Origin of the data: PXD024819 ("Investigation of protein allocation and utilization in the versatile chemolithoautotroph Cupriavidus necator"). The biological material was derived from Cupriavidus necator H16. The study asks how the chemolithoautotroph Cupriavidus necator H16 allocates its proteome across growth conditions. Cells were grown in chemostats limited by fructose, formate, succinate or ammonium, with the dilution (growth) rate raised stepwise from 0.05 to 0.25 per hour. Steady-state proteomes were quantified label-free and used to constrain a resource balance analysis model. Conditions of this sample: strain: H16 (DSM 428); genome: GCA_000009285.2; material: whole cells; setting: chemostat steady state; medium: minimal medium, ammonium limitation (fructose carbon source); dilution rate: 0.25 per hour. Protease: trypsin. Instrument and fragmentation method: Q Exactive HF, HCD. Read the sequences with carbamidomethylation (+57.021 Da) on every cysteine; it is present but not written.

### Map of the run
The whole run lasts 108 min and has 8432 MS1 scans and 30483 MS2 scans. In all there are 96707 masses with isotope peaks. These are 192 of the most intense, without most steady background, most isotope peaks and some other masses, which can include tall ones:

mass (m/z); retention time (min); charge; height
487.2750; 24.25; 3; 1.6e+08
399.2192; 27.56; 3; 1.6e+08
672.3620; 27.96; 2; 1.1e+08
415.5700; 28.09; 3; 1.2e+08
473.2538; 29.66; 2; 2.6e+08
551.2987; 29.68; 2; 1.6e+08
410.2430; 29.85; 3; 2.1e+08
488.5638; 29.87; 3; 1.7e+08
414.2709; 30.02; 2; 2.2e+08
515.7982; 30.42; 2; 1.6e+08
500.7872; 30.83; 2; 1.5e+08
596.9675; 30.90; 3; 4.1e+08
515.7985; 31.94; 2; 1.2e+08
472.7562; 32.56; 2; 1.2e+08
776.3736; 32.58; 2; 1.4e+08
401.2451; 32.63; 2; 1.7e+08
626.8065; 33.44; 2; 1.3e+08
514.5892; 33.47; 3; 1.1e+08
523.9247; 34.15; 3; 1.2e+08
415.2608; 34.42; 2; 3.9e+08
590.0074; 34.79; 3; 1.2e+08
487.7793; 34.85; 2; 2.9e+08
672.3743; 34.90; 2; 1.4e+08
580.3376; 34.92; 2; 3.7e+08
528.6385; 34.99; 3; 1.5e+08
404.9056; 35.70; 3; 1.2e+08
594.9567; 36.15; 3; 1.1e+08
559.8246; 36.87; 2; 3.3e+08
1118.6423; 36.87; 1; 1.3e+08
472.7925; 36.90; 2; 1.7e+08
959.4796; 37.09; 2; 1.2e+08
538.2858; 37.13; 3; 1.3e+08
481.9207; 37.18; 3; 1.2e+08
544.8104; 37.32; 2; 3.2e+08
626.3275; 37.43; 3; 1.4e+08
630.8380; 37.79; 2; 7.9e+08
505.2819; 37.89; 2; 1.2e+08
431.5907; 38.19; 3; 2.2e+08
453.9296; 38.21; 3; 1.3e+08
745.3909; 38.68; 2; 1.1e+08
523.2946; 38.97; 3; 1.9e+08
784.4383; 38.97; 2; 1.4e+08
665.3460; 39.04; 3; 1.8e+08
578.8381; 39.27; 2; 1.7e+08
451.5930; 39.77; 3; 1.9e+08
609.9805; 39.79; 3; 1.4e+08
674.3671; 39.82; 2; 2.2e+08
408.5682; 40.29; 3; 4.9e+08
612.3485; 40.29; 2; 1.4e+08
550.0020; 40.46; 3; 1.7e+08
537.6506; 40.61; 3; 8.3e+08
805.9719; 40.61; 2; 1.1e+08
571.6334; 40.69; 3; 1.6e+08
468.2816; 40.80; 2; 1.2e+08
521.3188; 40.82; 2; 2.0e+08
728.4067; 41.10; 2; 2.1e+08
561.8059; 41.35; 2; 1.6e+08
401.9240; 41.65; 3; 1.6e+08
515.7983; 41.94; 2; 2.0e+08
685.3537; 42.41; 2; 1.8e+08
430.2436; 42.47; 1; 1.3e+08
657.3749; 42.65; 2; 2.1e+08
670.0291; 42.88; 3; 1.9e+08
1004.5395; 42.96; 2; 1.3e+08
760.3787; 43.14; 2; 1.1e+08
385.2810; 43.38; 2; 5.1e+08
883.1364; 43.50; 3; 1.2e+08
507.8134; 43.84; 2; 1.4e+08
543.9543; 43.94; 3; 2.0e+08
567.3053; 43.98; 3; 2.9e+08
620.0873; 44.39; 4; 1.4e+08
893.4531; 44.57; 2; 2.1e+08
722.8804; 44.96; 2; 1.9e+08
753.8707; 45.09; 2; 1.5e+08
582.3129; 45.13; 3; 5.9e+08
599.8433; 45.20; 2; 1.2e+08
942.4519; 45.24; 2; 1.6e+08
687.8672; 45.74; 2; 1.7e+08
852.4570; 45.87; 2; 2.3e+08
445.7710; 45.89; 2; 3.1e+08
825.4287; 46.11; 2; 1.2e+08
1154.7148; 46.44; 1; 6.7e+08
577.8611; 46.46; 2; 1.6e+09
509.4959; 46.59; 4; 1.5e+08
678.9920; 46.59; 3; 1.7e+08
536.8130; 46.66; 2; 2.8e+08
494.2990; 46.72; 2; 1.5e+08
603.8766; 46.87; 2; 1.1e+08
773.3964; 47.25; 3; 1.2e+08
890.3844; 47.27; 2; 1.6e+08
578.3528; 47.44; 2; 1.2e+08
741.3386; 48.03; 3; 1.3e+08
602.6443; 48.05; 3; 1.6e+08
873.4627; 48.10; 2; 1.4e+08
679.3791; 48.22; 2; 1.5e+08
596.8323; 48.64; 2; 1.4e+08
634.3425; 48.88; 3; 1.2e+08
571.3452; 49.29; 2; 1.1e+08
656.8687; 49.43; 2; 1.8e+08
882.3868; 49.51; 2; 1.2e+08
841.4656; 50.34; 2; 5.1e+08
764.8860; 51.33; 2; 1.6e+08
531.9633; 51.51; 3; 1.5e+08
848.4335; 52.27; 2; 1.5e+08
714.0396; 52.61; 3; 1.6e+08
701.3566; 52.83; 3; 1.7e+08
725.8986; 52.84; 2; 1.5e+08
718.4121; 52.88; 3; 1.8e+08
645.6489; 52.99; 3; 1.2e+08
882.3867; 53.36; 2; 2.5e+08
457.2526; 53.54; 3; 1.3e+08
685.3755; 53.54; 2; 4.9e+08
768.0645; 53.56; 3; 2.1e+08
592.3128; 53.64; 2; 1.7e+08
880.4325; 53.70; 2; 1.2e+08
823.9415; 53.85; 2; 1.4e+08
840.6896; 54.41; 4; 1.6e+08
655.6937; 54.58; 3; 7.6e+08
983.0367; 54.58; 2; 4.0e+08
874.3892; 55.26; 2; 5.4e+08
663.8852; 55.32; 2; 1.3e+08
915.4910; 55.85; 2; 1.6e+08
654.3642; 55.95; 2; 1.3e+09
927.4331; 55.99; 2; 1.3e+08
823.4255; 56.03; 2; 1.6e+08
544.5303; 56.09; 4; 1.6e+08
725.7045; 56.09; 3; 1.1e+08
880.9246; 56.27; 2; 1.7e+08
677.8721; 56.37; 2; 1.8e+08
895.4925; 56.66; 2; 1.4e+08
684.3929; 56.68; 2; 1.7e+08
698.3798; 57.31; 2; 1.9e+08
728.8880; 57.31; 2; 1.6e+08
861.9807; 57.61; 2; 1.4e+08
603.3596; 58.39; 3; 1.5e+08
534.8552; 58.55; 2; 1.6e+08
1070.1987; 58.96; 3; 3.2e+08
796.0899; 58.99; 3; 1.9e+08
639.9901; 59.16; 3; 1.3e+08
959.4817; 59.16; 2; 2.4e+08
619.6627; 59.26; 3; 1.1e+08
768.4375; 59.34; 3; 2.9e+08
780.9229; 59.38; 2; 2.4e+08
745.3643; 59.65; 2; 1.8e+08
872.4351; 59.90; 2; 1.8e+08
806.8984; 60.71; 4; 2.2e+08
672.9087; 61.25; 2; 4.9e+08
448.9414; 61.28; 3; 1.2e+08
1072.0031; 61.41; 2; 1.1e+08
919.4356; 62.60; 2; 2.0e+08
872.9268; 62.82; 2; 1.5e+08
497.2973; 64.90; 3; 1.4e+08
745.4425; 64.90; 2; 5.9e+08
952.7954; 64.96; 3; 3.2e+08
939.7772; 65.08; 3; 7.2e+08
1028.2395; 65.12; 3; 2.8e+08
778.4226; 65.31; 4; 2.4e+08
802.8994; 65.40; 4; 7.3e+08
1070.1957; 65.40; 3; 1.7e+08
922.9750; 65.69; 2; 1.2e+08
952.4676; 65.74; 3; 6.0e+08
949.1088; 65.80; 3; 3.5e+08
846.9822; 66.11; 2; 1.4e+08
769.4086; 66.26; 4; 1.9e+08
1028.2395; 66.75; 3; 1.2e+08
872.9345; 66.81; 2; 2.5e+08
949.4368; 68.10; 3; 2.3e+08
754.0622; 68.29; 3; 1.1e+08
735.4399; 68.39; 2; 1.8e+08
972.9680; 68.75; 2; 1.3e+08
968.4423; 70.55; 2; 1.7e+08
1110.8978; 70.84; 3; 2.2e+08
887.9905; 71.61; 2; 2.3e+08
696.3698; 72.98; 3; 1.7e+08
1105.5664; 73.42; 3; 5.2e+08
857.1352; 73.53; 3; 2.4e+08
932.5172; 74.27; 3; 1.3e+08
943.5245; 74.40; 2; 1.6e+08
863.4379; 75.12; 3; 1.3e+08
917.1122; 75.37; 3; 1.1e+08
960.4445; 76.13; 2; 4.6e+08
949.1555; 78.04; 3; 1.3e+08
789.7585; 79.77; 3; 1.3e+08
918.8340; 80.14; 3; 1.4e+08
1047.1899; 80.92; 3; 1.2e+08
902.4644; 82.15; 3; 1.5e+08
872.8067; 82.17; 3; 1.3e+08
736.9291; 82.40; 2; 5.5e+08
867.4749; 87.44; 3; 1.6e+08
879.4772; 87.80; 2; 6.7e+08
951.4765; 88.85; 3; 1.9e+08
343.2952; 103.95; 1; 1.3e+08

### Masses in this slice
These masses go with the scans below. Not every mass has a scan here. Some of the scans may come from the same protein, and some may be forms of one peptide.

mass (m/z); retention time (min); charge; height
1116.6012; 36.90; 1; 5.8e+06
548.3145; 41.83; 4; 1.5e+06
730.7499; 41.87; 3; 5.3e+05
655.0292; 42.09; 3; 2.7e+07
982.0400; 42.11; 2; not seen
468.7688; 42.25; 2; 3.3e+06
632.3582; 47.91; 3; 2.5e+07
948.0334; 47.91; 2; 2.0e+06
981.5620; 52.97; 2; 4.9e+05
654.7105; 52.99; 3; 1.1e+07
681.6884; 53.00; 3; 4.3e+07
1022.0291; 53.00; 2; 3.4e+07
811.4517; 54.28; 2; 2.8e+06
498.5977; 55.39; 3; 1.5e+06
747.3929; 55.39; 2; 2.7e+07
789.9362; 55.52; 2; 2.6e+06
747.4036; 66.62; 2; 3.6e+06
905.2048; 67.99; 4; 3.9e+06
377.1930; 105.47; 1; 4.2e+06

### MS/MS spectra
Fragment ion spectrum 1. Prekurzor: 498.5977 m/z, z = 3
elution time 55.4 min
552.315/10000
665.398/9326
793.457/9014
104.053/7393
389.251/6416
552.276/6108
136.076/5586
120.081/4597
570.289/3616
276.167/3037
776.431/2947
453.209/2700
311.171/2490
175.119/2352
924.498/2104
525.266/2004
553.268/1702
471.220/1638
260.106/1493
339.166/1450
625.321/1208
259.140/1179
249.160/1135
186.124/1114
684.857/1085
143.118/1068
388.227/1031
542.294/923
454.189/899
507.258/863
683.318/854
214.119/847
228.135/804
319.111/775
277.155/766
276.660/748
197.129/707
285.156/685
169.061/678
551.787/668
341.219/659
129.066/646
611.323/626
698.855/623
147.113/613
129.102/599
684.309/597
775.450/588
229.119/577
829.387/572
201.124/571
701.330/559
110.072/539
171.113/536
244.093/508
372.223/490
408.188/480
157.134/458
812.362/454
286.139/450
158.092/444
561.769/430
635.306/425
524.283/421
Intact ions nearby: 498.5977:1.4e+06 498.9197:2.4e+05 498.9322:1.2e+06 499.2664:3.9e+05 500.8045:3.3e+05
Peak annotations: y1 at 175.119; y2 at 276.167; y3 at 389.251; y4 at 552.315; y4^2 at 276.660; y5 at 665.398; y6 at 793.457; y7 at 924.498; b3 at 244.093; b5 at 471.220; b6 at 570.289; b7 at 701.330; b8 at 829.387; y1-17 at 158.092; y2-17 at 259.140; y3-17 at 372.223; y3-18^2 at 186.124; y6-18 at 775.450; y6-17 at 776.431; y6-18^2 at 388.227; b2-18 at 169.061; b4-18 at 339.166; b5-18 at 453.209; b5-17 at 454.189; b6-18 at 552.276; b7-18 at 683.318; b7-17 at 684.309; b8-17 at 812.362; a6 at 542.294; GL-28 internal at 143.118; GL internal at 171.113; NV internal at 214.119; LN internal at 228.135; LY-28 internal at 249.160; MQ internal at 260.106; LY internal at 277.155; GLN internal at 285.156; imm M at 104.053; imm Y at 136.076
Plausible peptides:
#1 EGGLNVMQLYLTR, probability 99%

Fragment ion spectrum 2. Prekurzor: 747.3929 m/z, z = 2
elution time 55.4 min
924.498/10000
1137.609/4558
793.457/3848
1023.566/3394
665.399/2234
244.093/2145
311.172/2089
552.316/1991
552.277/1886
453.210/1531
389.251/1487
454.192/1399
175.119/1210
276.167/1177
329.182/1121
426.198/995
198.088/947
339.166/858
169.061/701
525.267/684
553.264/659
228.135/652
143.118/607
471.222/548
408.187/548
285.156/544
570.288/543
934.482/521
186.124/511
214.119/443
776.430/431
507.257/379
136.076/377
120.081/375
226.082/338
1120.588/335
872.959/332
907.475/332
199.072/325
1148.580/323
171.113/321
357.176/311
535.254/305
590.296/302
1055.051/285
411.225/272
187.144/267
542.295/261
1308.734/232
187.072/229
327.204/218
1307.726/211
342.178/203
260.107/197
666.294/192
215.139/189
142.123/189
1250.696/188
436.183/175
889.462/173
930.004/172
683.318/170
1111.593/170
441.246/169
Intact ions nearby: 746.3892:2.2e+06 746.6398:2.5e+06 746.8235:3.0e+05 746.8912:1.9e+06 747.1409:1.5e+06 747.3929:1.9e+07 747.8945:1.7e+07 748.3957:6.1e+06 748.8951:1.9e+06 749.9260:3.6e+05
The same neutral mass as scan 1, at another charge and at about the same time. Shared peaks include that scan's b6, y1, y2, y3, y4, y5, y6 and y7.
Peak annotations: y1 at 175.119; y2 at 276.167; y3 at 389.251; y4 at 552.316; y5 at 665.399; y6 at 793.457; y7 at 924.498; y8 at 1023.566; y9 at 1137.609; y10 at 1250.696; y11 at 1307.726; b2 at 187.072; b3 at 244.093; b4 at 357.176; b5 at 471.222; b6 at 570.288; y6-17 at 776.430; y7-17 at 907.475; y9-17 at 1120.588; b2-18 at 169.061; b3-18 at 226.082; b4-18 at 339.166; b5-18 at 453.210; b5-17 at 454.192; b6-18 at 552.277; b6-17 at 553.264; b7-18 at 683.318; a4 at 329.182; a6 at 542.295; GL-28 internal at 143.118; GL internal at 171.113; NV-28 internal at 186.124; LT-28 internal at 187.144; NV internal at 214.119; LT internal at 215.139; LN internal at 228.135; MQ internal at 260.107; GLN internal at 285.156; LNV internal at 327.204; GGLN internal at 342.178; imm Y at 136.076; y11 iso1 at 1308.734
Plausible peptides:
#1 EGGLNVMQLYLTR, probability 99%

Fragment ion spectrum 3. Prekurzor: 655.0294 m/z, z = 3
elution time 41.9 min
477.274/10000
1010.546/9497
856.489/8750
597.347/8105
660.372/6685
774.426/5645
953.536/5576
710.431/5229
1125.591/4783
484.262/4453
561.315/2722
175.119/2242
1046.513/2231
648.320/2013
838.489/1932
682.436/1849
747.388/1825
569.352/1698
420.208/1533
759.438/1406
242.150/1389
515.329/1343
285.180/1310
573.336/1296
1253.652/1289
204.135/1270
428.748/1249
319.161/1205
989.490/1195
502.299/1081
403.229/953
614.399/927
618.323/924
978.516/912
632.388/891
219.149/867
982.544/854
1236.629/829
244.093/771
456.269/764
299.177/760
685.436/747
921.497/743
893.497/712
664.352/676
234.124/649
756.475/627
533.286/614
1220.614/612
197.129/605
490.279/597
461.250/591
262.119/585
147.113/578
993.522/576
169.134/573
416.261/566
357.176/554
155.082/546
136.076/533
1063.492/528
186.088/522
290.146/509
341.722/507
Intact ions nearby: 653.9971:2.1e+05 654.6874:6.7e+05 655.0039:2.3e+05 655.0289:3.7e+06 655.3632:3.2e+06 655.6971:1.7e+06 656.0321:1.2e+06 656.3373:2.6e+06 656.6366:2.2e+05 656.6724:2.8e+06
Peak annotations: y1 at 175.119; y2 at 290.146; y3 at 403.229; y4 at 502.299; y5 at 573.336; y6 at 660.372; y7 at 759.438; y8 at 856.489; y8^2 at 428.748; y9 at 953.536; y9^2 at 477.274; y11 at 1125.591; y12 at 1253.652; b5 at 484.262; b6 at 597.347; b6^2 at 299.177; b7 at 710.431; b8 at 838.489; b10 at 1010.546; y12-17 at 1236.629; y12-18^2 at 618.323; b5-17^2 at 234.124; a5 at 456.269; a6 at 569.352; a7 at 682.436; a10 at 982.544; GP internal at 155.082; PV-28 internal at 169.134; PV internal at 197.129; IQ internal at 242.150; QN(deam) internal at 244.093; IQN(deam) internal at 357.176
Plausible peptides:
#1 GRGNVIIQN(deam)GPPVSAVLDR, probability 95%

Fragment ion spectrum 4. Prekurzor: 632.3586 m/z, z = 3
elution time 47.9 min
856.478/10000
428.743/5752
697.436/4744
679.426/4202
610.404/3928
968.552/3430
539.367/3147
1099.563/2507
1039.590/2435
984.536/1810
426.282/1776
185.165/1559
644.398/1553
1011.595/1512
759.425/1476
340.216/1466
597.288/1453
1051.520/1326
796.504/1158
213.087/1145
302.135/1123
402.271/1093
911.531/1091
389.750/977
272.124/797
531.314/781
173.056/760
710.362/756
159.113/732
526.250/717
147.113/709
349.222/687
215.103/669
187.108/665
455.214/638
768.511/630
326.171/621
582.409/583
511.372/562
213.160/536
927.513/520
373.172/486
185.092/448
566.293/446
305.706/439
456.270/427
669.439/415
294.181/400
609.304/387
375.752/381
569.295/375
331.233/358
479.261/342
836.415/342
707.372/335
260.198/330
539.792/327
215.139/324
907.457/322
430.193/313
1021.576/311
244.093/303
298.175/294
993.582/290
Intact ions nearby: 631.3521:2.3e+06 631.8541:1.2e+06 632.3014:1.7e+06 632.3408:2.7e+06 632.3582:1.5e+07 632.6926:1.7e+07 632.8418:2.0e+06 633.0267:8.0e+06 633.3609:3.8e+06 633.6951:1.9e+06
Peak annotations: y1 at 147.113; y2 at 260.198; y3 at 331.233; y4 at 402.271; y5 at 531.314; y6 at 644.398; y7 at 759.425; y8 at 856.478; y8^2 at 428.743; y9 at 927.513; y10 at 984.536; y11 at 1099.563; b4 at 426.282; b5 at 539.367; b6 at 610.404; b6^2 at 305.706; b7 at 697.436; b7^2 at 349.222; b8 at 796.504; b9 at 911.531; b9^2 at 456.270; b10 at 968.552; b11 at 1039.590; b7-18 at 679.426; b7-18^2 at 340.216; b8-18^2 at 389.750; b11-18 at 1021.576; a5 at 511.372; a6 at 582.409; a7 at 669.439; a8 at 768.511; a11 at 1011.595; SV-28 internal at 159.113; DG internal at 173.056; PD-28 internal at 185.092; IV-28 internal at 185.165; SV internal at 187.108; PD internal at 213.087; IV internal at 213.160; VD internal at 215.103; DGA internal at 244.093; VDG internal at 272.124; SVD internal at 302.135; PDI internal at 326.171; ASVD internal at 373.172; PDIE internal at 455.214; PDIEA internal at 526.250; PDIEAA internal at 597.288
Plausible peptides:
#1 RGIVIASVDGAPDIEAALK, probability 99%

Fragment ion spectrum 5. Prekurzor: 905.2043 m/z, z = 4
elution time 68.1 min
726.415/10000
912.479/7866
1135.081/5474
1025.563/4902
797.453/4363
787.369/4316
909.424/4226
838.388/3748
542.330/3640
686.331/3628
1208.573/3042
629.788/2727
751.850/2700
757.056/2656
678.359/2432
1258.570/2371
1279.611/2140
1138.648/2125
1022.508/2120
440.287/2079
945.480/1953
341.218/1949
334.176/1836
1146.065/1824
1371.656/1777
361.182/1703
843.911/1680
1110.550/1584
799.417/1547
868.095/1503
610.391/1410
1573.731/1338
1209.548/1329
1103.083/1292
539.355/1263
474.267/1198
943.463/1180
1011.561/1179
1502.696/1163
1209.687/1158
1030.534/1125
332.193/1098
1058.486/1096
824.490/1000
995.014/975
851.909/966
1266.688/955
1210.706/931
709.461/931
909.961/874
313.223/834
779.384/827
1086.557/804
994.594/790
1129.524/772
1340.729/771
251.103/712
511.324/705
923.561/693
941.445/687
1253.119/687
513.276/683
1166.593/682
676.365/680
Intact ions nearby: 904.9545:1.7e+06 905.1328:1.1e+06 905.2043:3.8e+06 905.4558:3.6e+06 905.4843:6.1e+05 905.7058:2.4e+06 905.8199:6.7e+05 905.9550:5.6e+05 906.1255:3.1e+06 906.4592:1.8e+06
Peak annotations: y3 at 361.182; y4 at 474.267; y6 at 678.359; y7 at 838.388; y8 at 909.424; y9 at 1022.508; y11 at 1208.573; y12 at 1279.611; b4 at 341.218; b5 at 440.287; b6 at 539.355; b7 at 610.391; b8 at 709.461; b9 at 824.490; b10 at 923.561; b11 at 994.594; a4 at 313.223
Plausible peptides:
#1 AGIVVVAVDVAAAGADATVQTDNTQAGELACGFIADR with an M+1 precursor, probability 90%

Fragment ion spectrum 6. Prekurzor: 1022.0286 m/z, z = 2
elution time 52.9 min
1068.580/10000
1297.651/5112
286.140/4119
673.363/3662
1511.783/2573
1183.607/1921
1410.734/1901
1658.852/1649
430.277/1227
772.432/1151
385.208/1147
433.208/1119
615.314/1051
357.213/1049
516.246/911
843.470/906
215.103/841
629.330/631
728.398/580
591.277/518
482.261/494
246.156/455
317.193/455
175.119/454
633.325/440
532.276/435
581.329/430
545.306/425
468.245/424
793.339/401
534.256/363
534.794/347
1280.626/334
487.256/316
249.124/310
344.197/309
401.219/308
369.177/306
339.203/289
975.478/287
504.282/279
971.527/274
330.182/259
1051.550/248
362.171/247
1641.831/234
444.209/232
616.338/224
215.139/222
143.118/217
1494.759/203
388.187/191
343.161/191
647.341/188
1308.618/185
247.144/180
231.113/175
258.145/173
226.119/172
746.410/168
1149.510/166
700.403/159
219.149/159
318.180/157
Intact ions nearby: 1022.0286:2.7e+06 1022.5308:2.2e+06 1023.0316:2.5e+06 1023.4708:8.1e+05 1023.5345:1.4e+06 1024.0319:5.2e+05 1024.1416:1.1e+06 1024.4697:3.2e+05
Peak annotations: y1 at 175.119; y2 at 246.156; y3 at 317.193; y4 at 430.277; y5 at 545.306; y6 at 616.338; y7 at 673.363; y8 at 772.432; y9 at 843.470; y10 at 971.527; y11 at 1068.580; y11^2 at 534.794; y12 at 1183.607; y13 at 1297.651; y14 at 1410.734; y15 at 1511.783; y16 at 1658.852; b2 at 215.103; b3 at 286.140; b4 at 385.208; b5 at 532.276; b6 at 633.325; b7 at 746.410; b9 at 975.478; y11-17 at 1051.550; y13-17 at 1280.626; y15-17 at 1494.759; y16-17 at 1641.831; b6-18 at 615.314; b7-18 at 728.398; a3 at 258.145; a4 at 357.213; a5 at 504.282; TI internal at 215.139; VF-28 internal at 219.149; PQ internal at 226.119; FT-18 internal at 231.113; VF internal at 247.144; FT internal at 249.124; AVF internal at 318.180; IND internal at 343.161; DAVF internal at 433.208; TIND internal at 444.209
Plausible peptides:
#1 VDAVFTINDPQAVGADLAAR, probability 99%

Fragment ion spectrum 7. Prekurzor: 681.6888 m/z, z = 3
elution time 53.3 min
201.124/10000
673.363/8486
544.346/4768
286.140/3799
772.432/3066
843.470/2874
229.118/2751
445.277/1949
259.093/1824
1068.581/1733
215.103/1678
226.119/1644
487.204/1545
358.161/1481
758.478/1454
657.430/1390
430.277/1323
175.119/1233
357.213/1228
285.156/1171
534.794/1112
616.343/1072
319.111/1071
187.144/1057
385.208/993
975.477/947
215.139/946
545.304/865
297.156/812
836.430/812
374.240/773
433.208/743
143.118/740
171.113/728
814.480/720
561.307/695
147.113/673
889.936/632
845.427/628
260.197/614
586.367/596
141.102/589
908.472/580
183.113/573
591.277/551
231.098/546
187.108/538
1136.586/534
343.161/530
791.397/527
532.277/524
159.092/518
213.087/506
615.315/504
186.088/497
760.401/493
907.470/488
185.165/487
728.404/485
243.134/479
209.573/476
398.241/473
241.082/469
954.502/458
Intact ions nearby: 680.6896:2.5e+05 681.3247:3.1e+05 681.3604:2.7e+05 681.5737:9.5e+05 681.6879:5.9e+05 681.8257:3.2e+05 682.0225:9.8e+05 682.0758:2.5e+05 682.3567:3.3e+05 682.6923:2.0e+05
Same neutral mass as scan 6, in a different charge state and at about the same time. Shared peaks include scan 6's y4, y5, y6, y7, y8, y9, y11 and y11^2.
Peak annotations: y1 at 175.119; y4 at 430.277; y5 at 545.304; y6 at 616.343; y7 at 673.363; y8 at 772.432; y9 at 843.470; y11 at 1068.581; y11^2 at 534.794; b2 at 215.103; b3 at 286.140; b4 at 385.208; b5 at 532.277; b9 at 975.477; y10-17 at 954.502; b6-18 at 615.315; b7-18 at 728.404; a2 at 187.108; a4 at 357.213; PQA internal at 297.156; IND internal at 343.161; DAVF internal at 433.208
Plausible peptides:
#1 VDAVFTINDPQAVGADLAAR, probability 99%

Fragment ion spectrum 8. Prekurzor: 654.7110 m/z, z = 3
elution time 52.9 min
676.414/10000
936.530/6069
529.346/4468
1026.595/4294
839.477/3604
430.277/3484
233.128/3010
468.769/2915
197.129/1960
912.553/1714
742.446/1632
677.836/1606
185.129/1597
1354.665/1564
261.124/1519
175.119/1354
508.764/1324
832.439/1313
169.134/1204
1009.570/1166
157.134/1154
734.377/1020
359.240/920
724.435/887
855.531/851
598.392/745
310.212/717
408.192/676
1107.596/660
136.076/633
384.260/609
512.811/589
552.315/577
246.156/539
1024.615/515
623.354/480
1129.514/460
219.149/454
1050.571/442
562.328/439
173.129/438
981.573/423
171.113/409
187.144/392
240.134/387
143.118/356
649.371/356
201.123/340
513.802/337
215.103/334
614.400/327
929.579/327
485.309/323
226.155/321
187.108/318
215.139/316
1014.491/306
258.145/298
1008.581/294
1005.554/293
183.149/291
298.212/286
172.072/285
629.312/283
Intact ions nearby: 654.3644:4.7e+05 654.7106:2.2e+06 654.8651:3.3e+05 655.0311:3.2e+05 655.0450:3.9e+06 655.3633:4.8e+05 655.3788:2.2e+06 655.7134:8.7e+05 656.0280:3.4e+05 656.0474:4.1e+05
Peak annotations: y1 at 175.119; y2 at 246.156; y3 at 359.240; y4 at 430.277; y5 at 529.346; y6 at 676.414; y7 at 839.477; y8 at 936.530; y8^2 at 468.769; y9 at 1050.571; y10 at 1107.596; b4 at 384.260; b5 at 485.309; b6 at 598.392; b8 at 742.446; b9 at 855.531; b10 at 912.553; b11 at 1026.595; b11^2 at 513.802; b12^2 at 562.328; b8-18 at 724.435; b11-18 at 1008.581; b11-17 at 1009.570; LG-28 internal at 143.118; AL-28 internal at 157.134; LG internal at 171.113; GN internal at 172.072; VT-28 internal at 173.129; AL internal at 185.129; TL-28 internal at 187.144; TL-18 internal at 197.129; VT internal at 201.123; TL internal at 215.139; PY-28 internal at 233.128; GVT-18 internal at 240.134; GVT internal at 258.145; PY internal at 261.124; PYF internal at 408.192; imm Y at 136.076
Plausible peptides:
#1 KVGVTLGSLGNPYFVALAR, probability 99%

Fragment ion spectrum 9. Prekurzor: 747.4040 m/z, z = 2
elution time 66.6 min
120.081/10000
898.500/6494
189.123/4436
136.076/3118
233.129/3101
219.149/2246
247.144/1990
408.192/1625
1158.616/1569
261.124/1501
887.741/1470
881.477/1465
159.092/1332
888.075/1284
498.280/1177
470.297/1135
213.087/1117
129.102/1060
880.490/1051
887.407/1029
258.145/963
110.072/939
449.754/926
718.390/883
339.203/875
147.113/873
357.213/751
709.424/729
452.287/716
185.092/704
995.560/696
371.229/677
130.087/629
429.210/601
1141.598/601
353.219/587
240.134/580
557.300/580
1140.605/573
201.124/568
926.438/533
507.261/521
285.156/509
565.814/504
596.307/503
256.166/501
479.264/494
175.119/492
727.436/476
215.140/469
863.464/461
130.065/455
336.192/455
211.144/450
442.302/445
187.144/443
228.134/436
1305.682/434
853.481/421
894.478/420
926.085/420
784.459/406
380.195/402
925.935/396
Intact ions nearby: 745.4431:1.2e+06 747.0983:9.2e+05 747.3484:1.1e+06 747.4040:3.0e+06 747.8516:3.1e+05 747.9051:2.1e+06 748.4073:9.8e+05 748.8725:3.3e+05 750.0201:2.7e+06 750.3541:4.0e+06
Peak annotations: y2 at 189.123; y3 at 336.192; y5 at 596.307; b3 at 256.166; b4 at 357.213; b5 at 470.297; b8 at 727.436; b9 at 784.459; b10 at 898.500; b11 at 995.560; b12 at 1158.616; b13 at 1305.682; b4-18 at 339.203; b5-18 at 452.287; b8-18 at 709.424; b10-18 at 880.490; b10-17 at 881.477; b12-18 at 1140.605; b12-17 at 1141.598; a2 at 129.102; a5 at 442.302; TL-28 internal at 187.144; VT internal at 201.124; TL internal at 215.140; FV-28 internal at 219.149; PY-28 internal at 233.129; GVT-18 internal at 240.134; FV internal at 247.144; GVT internal at 258.145; PY internal at 261.124; LGN internal at 285.156; GVTL internal at 371.229; PYF internal at 408.192; PYFV internal at 507.261; imm F at 120.081; imm Y at 136.076
Plausible peptides:
#1 VGVTLGSLGNPYFVA, probability 99%

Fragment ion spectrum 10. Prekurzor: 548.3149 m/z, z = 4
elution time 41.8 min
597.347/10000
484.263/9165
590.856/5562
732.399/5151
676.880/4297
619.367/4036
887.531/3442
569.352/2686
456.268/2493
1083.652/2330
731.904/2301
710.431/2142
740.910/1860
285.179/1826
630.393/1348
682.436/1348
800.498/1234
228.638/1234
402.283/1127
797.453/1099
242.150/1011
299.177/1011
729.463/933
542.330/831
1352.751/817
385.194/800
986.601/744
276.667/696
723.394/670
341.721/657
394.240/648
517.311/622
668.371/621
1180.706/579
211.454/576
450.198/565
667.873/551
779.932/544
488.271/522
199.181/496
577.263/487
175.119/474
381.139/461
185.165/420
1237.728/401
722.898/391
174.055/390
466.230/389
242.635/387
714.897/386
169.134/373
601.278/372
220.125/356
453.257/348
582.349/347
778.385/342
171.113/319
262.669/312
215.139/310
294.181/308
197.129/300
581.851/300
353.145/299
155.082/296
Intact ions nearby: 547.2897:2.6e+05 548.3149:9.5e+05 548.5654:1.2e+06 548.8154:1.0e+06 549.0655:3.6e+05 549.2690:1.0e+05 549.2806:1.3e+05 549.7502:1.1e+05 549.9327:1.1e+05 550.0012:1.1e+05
Against scan 3, the neutral mass is about 227.16 Da heavier. The peaks in common include that scan's b5, b6, b6^2 and b7. Moved by the same mass: scan 3's y1 to 402.283 (y3 here), y2 to 517.311 (y4 here), y3 to 630.393 (y5 here), y4 to 729.463 (y6 here), y5 to 800.498 (y7 here).
Peak annotations: y3 at 402.283; y4 at 517.311; y5 at 630.393; y6 at 729.463; y7 at 800.498; y8 at 887.531; y9 at 986.601; y10 at 1083.652; y10^2 at 542.330; y11 at 1180.706; y11^2 at 590.856; y11^3 at 394.240; y12 at 1237.728; y12^2 at 619.367; y13 at 1352.751; y13^2 at 676.880; y14^2 at 740.910; y15^2 at 797.453; b4 at 385.194; b5 at 484.263; b5^2 at 242.635; b6 at 597.347; b6^2 at 299.177; b7 at 710.431; y11-18^2 at 581.851; y11-17^2 at 582.349; y13-18^2 at 667.873; y13-17^2 at 668.371; y14-18^2 at 731.904; y14-17^2 at 732.399; a5 at 456.268; a6 at 569.352; a7 at 682.436; GP internal at 155.082; PV-28 internal at 169.134; AV internal at 171.113; PV internal at 197.129; IQ internal at 242.150; PPV internal at 294.181
Plausible peptides:
#1 GRGNVIIQN(deam)GPPVSAVLDRVK, probability 99%

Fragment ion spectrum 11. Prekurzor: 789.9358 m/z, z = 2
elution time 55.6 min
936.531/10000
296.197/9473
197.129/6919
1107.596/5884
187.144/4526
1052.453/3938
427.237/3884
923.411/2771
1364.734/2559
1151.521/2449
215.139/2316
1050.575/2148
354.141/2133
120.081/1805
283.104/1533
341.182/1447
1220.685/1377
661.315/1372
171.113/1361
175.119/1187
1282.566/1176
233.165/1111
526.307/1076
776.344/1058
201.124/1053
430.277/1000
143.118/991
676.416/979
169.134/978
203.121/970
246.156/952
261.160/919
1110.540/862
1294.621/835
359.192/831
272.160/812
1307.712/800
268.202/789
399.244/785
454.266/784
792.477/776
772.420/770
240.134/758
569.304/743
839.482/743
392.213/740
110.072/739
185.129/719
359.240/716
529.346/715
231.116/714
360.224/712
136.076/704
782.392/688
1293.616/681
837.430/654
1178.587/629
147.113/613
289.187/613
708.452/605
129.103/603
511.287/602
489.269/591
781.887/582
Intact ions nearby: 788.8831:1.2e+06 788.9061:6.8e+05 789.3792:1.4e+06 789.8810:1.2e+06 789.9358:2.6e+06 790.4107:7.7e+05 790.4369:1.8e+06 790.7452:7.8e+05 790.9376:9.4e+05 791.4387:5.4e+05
Against scan 8, this peptide measures about 383.25 Da lighter. Shared peaks include that scan's y3, y4, y5, y6, y7, y8, y9 and y10. Moved by the same mass: scan 8's b6 to 215.139 (b2 here), b8 to 359.192 (b4 here).
Peak annotations: y1 at 175.119; y2 at 246.156; y3 at 359.240; y4 at 430.277; y5 at 529.346; y6 at 676.416; y7 at 839.482; y8 at 936.531; y9 at 1050.575; y10 at 1107.596; y11 at 1220.685; y12 at 1307.712; y13 at 1364.734; b2 at 215.139; b3 at 272.160; b4 at 359.192; b2-18 at 197.129; b4-18 at 341.182; b5-18 at 454.266; b6-18 at 511.287; a2 at 187.144; LG-28 internal at 143.118; LG internal at 171.113; AL internal at 185.129; SL internal at 201.124; imm F at 120.081; imm Y at 136.076
Plausible peptides:
#1 TLGSLGNPYFVALAR, probability 99%

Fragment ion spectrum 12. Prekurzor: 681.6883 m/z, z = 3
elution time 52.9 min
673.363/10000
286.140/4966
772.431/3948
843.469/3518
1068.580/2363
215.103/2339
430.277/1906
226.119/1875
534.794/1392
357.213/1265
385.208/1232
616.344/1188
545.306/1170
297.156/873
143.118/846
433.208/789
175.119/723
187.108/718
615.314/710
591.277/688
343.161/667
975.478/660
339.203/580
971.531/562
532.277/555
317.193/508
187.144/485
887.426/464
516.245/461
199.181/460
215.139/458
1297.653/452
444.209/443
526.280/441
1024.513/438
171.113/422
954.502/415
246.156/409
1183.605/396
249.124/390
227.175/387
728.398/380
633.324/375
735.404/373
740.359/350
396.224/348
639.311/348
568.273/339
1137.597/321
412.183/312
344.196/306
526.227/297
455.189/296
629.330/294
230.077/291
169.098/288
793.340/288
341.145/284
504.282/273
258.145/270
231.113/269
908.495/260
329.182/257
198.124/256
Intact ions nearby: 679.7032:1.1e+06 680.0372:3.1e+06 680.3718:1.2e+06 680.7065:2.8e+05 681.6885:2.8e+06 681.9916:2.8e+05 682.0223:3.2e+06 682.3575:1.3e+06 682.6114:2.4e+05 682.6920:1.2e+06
The same neutral mass as scan 6, at another charge and at about the same time. Shared peaks include scan 6's y7, y8, y9, y10, y11, y11^2, y12 and y13.
Peak annotations: y1 at 175.119; y2 at 246.156; y3 at 317.193; y4 at 430.277; y5 at 545.306; y6 at 616.344; y7 at 673.363; y8 at 772.431; y9 at 843.469; y10 at 971.531; y11 at 1068.580; y11^2 at 534.794; y12 at 1183.605; y13 at 1297.653; b2 at 215.103; b3 at 286.140; b4 at 385.208; b5 at 532.277; b6 at 633.324; b9 at 975.478; y10-17 at 954.502; y11-17^2 at 526.280; b6-18 at 615.314; b7-18 at 728.398; a2 at 187.108; a3 at 258.145; a4 at 357.213; a5 at 504.282; AV-28 internal at 143.118; AV internal at 171.113; TI-28 internal at 187.144; PQ-28 internal at 198.124; TI internal at 215.139; PQ internal at 226.119; ND internal at 230.077; FT-18 internal at 231.113; FT internal at 249.124; PQA internal at 297.156; TIN internal at 329.182; DPQ internal at 341.145; IND internal at 343.161; PQAV internal at 396.224; DPQA internal at 412.183; DAVF internal at 433.208; TIND internal at 444.209; NDPQ internal at 455.189
Plausible peptides:
#1 VDAVFTINDPQAVGADLAAR, probability 99%

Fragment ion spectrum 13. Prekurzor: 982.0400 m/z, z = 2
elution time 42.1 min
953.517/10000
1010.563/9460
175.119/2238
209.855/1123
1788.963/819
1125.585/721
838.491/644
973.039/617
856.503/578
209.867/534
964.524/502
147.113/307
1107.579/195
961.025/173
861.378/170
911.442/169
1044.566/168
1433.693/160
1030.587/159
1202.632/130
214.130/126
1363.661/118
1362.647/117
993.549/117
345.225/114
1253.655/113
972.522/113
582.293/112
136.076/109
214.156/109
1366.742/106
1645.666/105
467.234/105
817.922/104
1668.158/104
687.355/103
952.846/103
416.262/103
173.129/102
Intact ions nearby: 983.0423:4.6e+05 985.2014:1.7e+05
The same neutral mass as scan 3, at another charge and at about the same time. Recurring here: that scan's b8, y1, y11 and y12.
Peak annotations: y1 at 175.119; y10 at 1010.563; y11 at 1125.585; y12 at 1253.655; y13 at 1366.742; b2 at 214.130; b8 at 838.491; b9 at 953.517; b18 at 1788.963; b5-17 at 467.234; precursor-18^2 at 973.039
Plausible peptides:
#1 GRGNVIIQN(deam)GPPVSAVLDR, probability 90%

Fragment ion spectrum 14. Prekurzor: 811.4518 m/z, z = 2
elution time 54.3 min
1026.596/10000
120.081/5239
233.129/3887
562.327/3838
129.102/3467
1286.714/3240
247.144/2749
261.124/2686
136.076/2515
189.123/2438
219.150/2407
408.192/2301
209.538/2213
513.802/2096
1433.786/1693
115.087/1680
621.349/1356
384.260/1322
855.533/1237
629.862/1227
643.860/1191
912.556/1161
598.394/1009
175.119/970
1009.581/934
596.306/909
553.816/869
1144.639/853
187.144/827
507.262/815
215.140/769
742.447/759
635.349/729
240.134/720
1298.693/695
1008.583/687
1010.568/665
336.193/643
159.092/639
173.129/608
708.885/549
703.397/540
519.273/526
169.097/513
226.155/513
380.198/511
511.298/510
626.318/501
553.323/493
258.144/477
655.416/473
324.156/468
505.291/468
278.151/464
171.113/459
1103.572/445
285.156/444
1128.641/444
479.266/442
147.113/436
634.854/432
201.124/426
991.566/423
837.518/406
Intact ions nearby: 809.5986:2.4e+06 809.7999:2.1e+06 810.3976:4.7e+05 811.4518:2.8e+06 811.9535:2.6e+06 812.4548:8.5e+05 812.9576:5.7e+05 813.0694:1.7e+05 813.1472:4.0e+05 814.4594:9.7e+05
Against scan 9, the neutral mass is about 128.10 Da heavier. The peaks in common include that scan's y2, y3 and y5. Moved by the same mass: that scan's b3 to 384.260 (b4 here), b5 to 598.394 (b6 here), b8 to 855.533 (b9 here), b9 to 912.556 (b10 here), b10 to 1026.596 (b11 here).
Peak annotations: y2 at 189.123; y3 at 336.193; y5 at 596.306; b4 at 384.260; b6 at 598.394; b7 at 655.416; b8 at 742.447; b9 at 855.533; b10 at 912.556; b11 at 1026.596; b11^2 at 513.802; b12^2 at 562.327; b13 at 1286.714; b13^2 at 643.860; b14 at 1433.786; y2-18 at 171.113; b9-18 at 837.518; b11-18 at 1008.583; b11-17^2 at 505.291; b12-18^2 at 553.323; b12-17^2 at 553.816; b13-18^2 at 634.854; b13-17^2 at 635.349; b14-17^2 at 708.885; VT-28 internal at 173.129; TL-28 internal at 187.144; VT internal at 201.124; TL internal at 215.140; FV-28 internal at 219.150; PY-28 internal at 233.129; GVT-18 internal at 240.134; FV internal at 247.144; GVT internal at 258.144; PY internal at 261.124; LGN internal at 285.156; PYF internal at 408.192; PYFV internal at 507.262; imm F at 120.081; imm Y at 136.076
Plausible peptides:
#1 KVGVTLGSLGNPYFVA, probability 99%

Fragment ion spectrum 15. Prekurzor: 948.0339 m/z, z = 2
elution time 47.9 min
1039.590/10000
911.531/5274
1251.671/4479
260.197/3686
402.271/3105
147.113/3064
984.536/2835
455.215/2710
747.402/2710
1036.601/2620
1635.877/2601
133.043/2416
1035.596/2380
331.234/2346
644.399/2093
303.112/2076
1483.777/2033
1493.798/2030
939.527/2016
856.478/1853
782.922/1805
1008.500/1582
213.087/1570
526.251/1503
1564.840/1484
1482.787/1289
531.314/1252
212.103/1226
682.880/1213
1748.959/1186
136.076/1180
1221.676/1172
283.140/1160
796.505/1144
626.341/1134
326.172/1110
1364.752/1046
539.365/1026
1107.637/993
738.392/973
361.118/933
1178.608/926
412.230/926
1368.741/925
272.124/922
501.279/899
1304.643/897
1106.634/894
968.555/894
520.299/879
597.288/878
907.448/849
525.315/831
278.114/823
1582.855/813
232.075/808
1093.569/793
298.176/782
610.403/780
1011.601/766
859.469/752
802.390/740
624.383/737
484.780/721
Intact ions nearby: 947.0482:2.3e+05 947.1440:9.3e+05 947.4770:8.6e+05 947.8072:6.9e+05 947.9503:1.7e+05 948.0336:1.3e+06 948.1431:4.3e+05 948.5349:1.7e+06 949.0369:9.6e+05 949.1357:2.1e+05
The same neutral mass as scan 4, at another charge and at about the same time. Shared peaks include scan 4's y1, y2, y3, y4, y5, y6, y8 and y10.
Peak annotations: y1 at 147.113; y2 at 260.197; y3 at 331.234; y4 at 402.271; y5 at 531.314; y6 at 644.399; y8 at 856.478; y10 at 984.536; b5 at 539.365; b6 at 610.403; b8 at 796.505; b9 at 911.531; b10 at 968.555; b10^2 at 484.780; b11 at 1039.590; b11^2 at 520.299; b13 at 1251.671; b13^2 at 626.341; b14 at 1364.752; b14^2 at 682.880; b15 at 1493.798; b15^2 at 747.402; b16 at 1564.840; b16^2 at 782.922; b17 at 1635.877; b18 at 1748.959; b15-18^2 at 738.392; a11 at 1011.601; precursor-17^2 at 939.527; PD internal at 213.087; VDG internal at 272.124; PDI internal at 326.172; PDIE internal at 455.215; PDIEA internal at 526.251; PDIEAA internal at 597.288
Plausible peptides:
#1 RGIVIASVDGAPDIEAALK, probability 99%
Probably co-isolated: AACAEASAAGVVEAVNFNAPSQVVIAGHK [z=3] - b3 at 303.112; y4 at 412.230; y5 at 525.315; y6 at 624.383; y10 at 1035.596; y11 at 1106.634

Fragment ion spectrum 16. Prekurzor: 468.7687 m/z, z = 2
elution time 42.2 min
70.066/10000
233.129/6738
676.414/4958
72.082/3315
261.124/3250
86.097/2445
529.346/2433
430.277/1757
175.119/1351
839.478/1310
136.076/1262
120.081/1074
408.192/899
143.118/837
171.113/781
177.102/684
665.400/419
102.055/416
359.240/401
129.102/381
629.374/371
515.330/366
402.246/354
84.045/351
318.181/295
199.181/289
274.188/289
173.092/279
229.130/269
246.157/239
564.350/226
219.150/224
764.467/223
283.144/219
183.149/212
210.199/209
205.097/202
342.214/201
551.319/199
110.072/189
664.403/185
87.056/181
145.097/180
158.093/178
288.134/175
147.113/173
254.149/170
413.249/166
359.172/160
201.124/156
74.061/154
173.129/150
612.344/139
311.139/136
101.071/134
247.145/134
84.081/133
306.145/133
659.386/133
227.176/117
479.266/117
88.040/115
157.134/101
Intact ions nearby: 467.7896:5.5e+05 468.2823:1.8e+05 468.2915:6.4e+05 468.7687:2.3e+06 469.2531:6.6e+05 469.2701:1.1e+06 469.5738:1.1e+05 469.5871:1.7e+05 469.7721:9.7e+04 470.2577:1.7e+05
Relative to scan 11, the neutral mass is about 642.33 Da lighter. The peaks in common include scan 11's y1, y2, y3, y4, y5, y6 and y7.
Peak annotations: y1 at 175.119; y2 at 246.157; y3 at 359.240; y4 at 430.277; y5 at 529.346; y6 at 676.414; y7 at 839.478; b2 at 261.124; b3 at 408.192; y1-17 at 158.093; y2-17 at 229.130; y3-17 at 342.214; y4-17 at 413.249; y6-17 at 659.386; a2 at 233.129; VA-28 internal at 143.118; VA internal at 171.113; FV-28 internal at 219.150; FV internal at 247.145; YF-28 internal at 283.144; YF internal at 311.139; FVA internal at 318.181; imm P at 70.066; imm V at 72.082; imm L/I at 86.097; imm F at 120.081; imm Y at 136.076
Plausible peptides:
#1 PYFVALAR, probability 99%

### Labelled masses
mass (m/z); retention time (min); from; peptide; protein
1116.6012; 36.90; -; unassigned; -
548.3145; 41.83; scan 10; GRGNVIIQN(deam)GPPVSAVLDRVK; frcB
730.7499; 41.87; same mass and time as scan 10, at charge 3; GRGNVIIQN(deam)GPPVSAVLDRVK; frcB
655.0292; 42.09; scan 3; GRGNVIIQN(deam)GPPVSAVLDR; frcB
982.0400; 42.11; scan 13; GRGNVIIQN(deam)GPPVSAVLDR; frcB
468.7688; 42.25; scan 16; PYFVALAR; frcB
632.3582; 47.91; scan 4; RGIVIASVDGAPDIEAALK; frcB
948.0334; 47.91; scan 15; RGIVIASVDGAPDIEAALK; frcB
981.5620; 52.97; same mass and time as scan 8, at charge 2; KVGVTLGSLGNPYFVALAR; frcB
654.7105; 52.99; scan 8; KVGVTLGSLGNPYFVALAR; frcB
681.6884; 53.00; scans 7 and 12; VDAVFTINDPQAVGADLAAR; frcB
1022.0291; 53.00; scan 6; VDAVFTINDPQAVGADLAAR; frcB
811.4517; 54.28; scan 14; KVGVTLGSLGNPYFVA; frcB
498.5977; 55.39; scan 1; EGGLNVMQLYLTR; frcB
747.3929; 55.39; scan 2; EGGLNVMQLYLTR; frcB
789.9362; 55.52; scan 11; TLGSLGNPYFVALAR; frcB
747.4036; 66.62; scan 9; VGVTLGSLGNPYFVA; frcB
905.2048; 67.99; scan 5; AGIVVVAVDVAAAGADATVQTDNTQAGELACGFIADR with an M+1 precursor; frcB
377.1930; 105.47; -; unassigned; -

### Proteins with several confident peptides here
- Scans 1, 2, 3, 4, 5, 6, 7, 8, 9, 10, 11, 12, 13, 14, 15 and 16: 11 peptides of ABC transporter (frcB, Q0K137). These scans cover residues 45-63, 125-161, 164-184, 210-222, 226-245 and 250-268 of its 328 residues.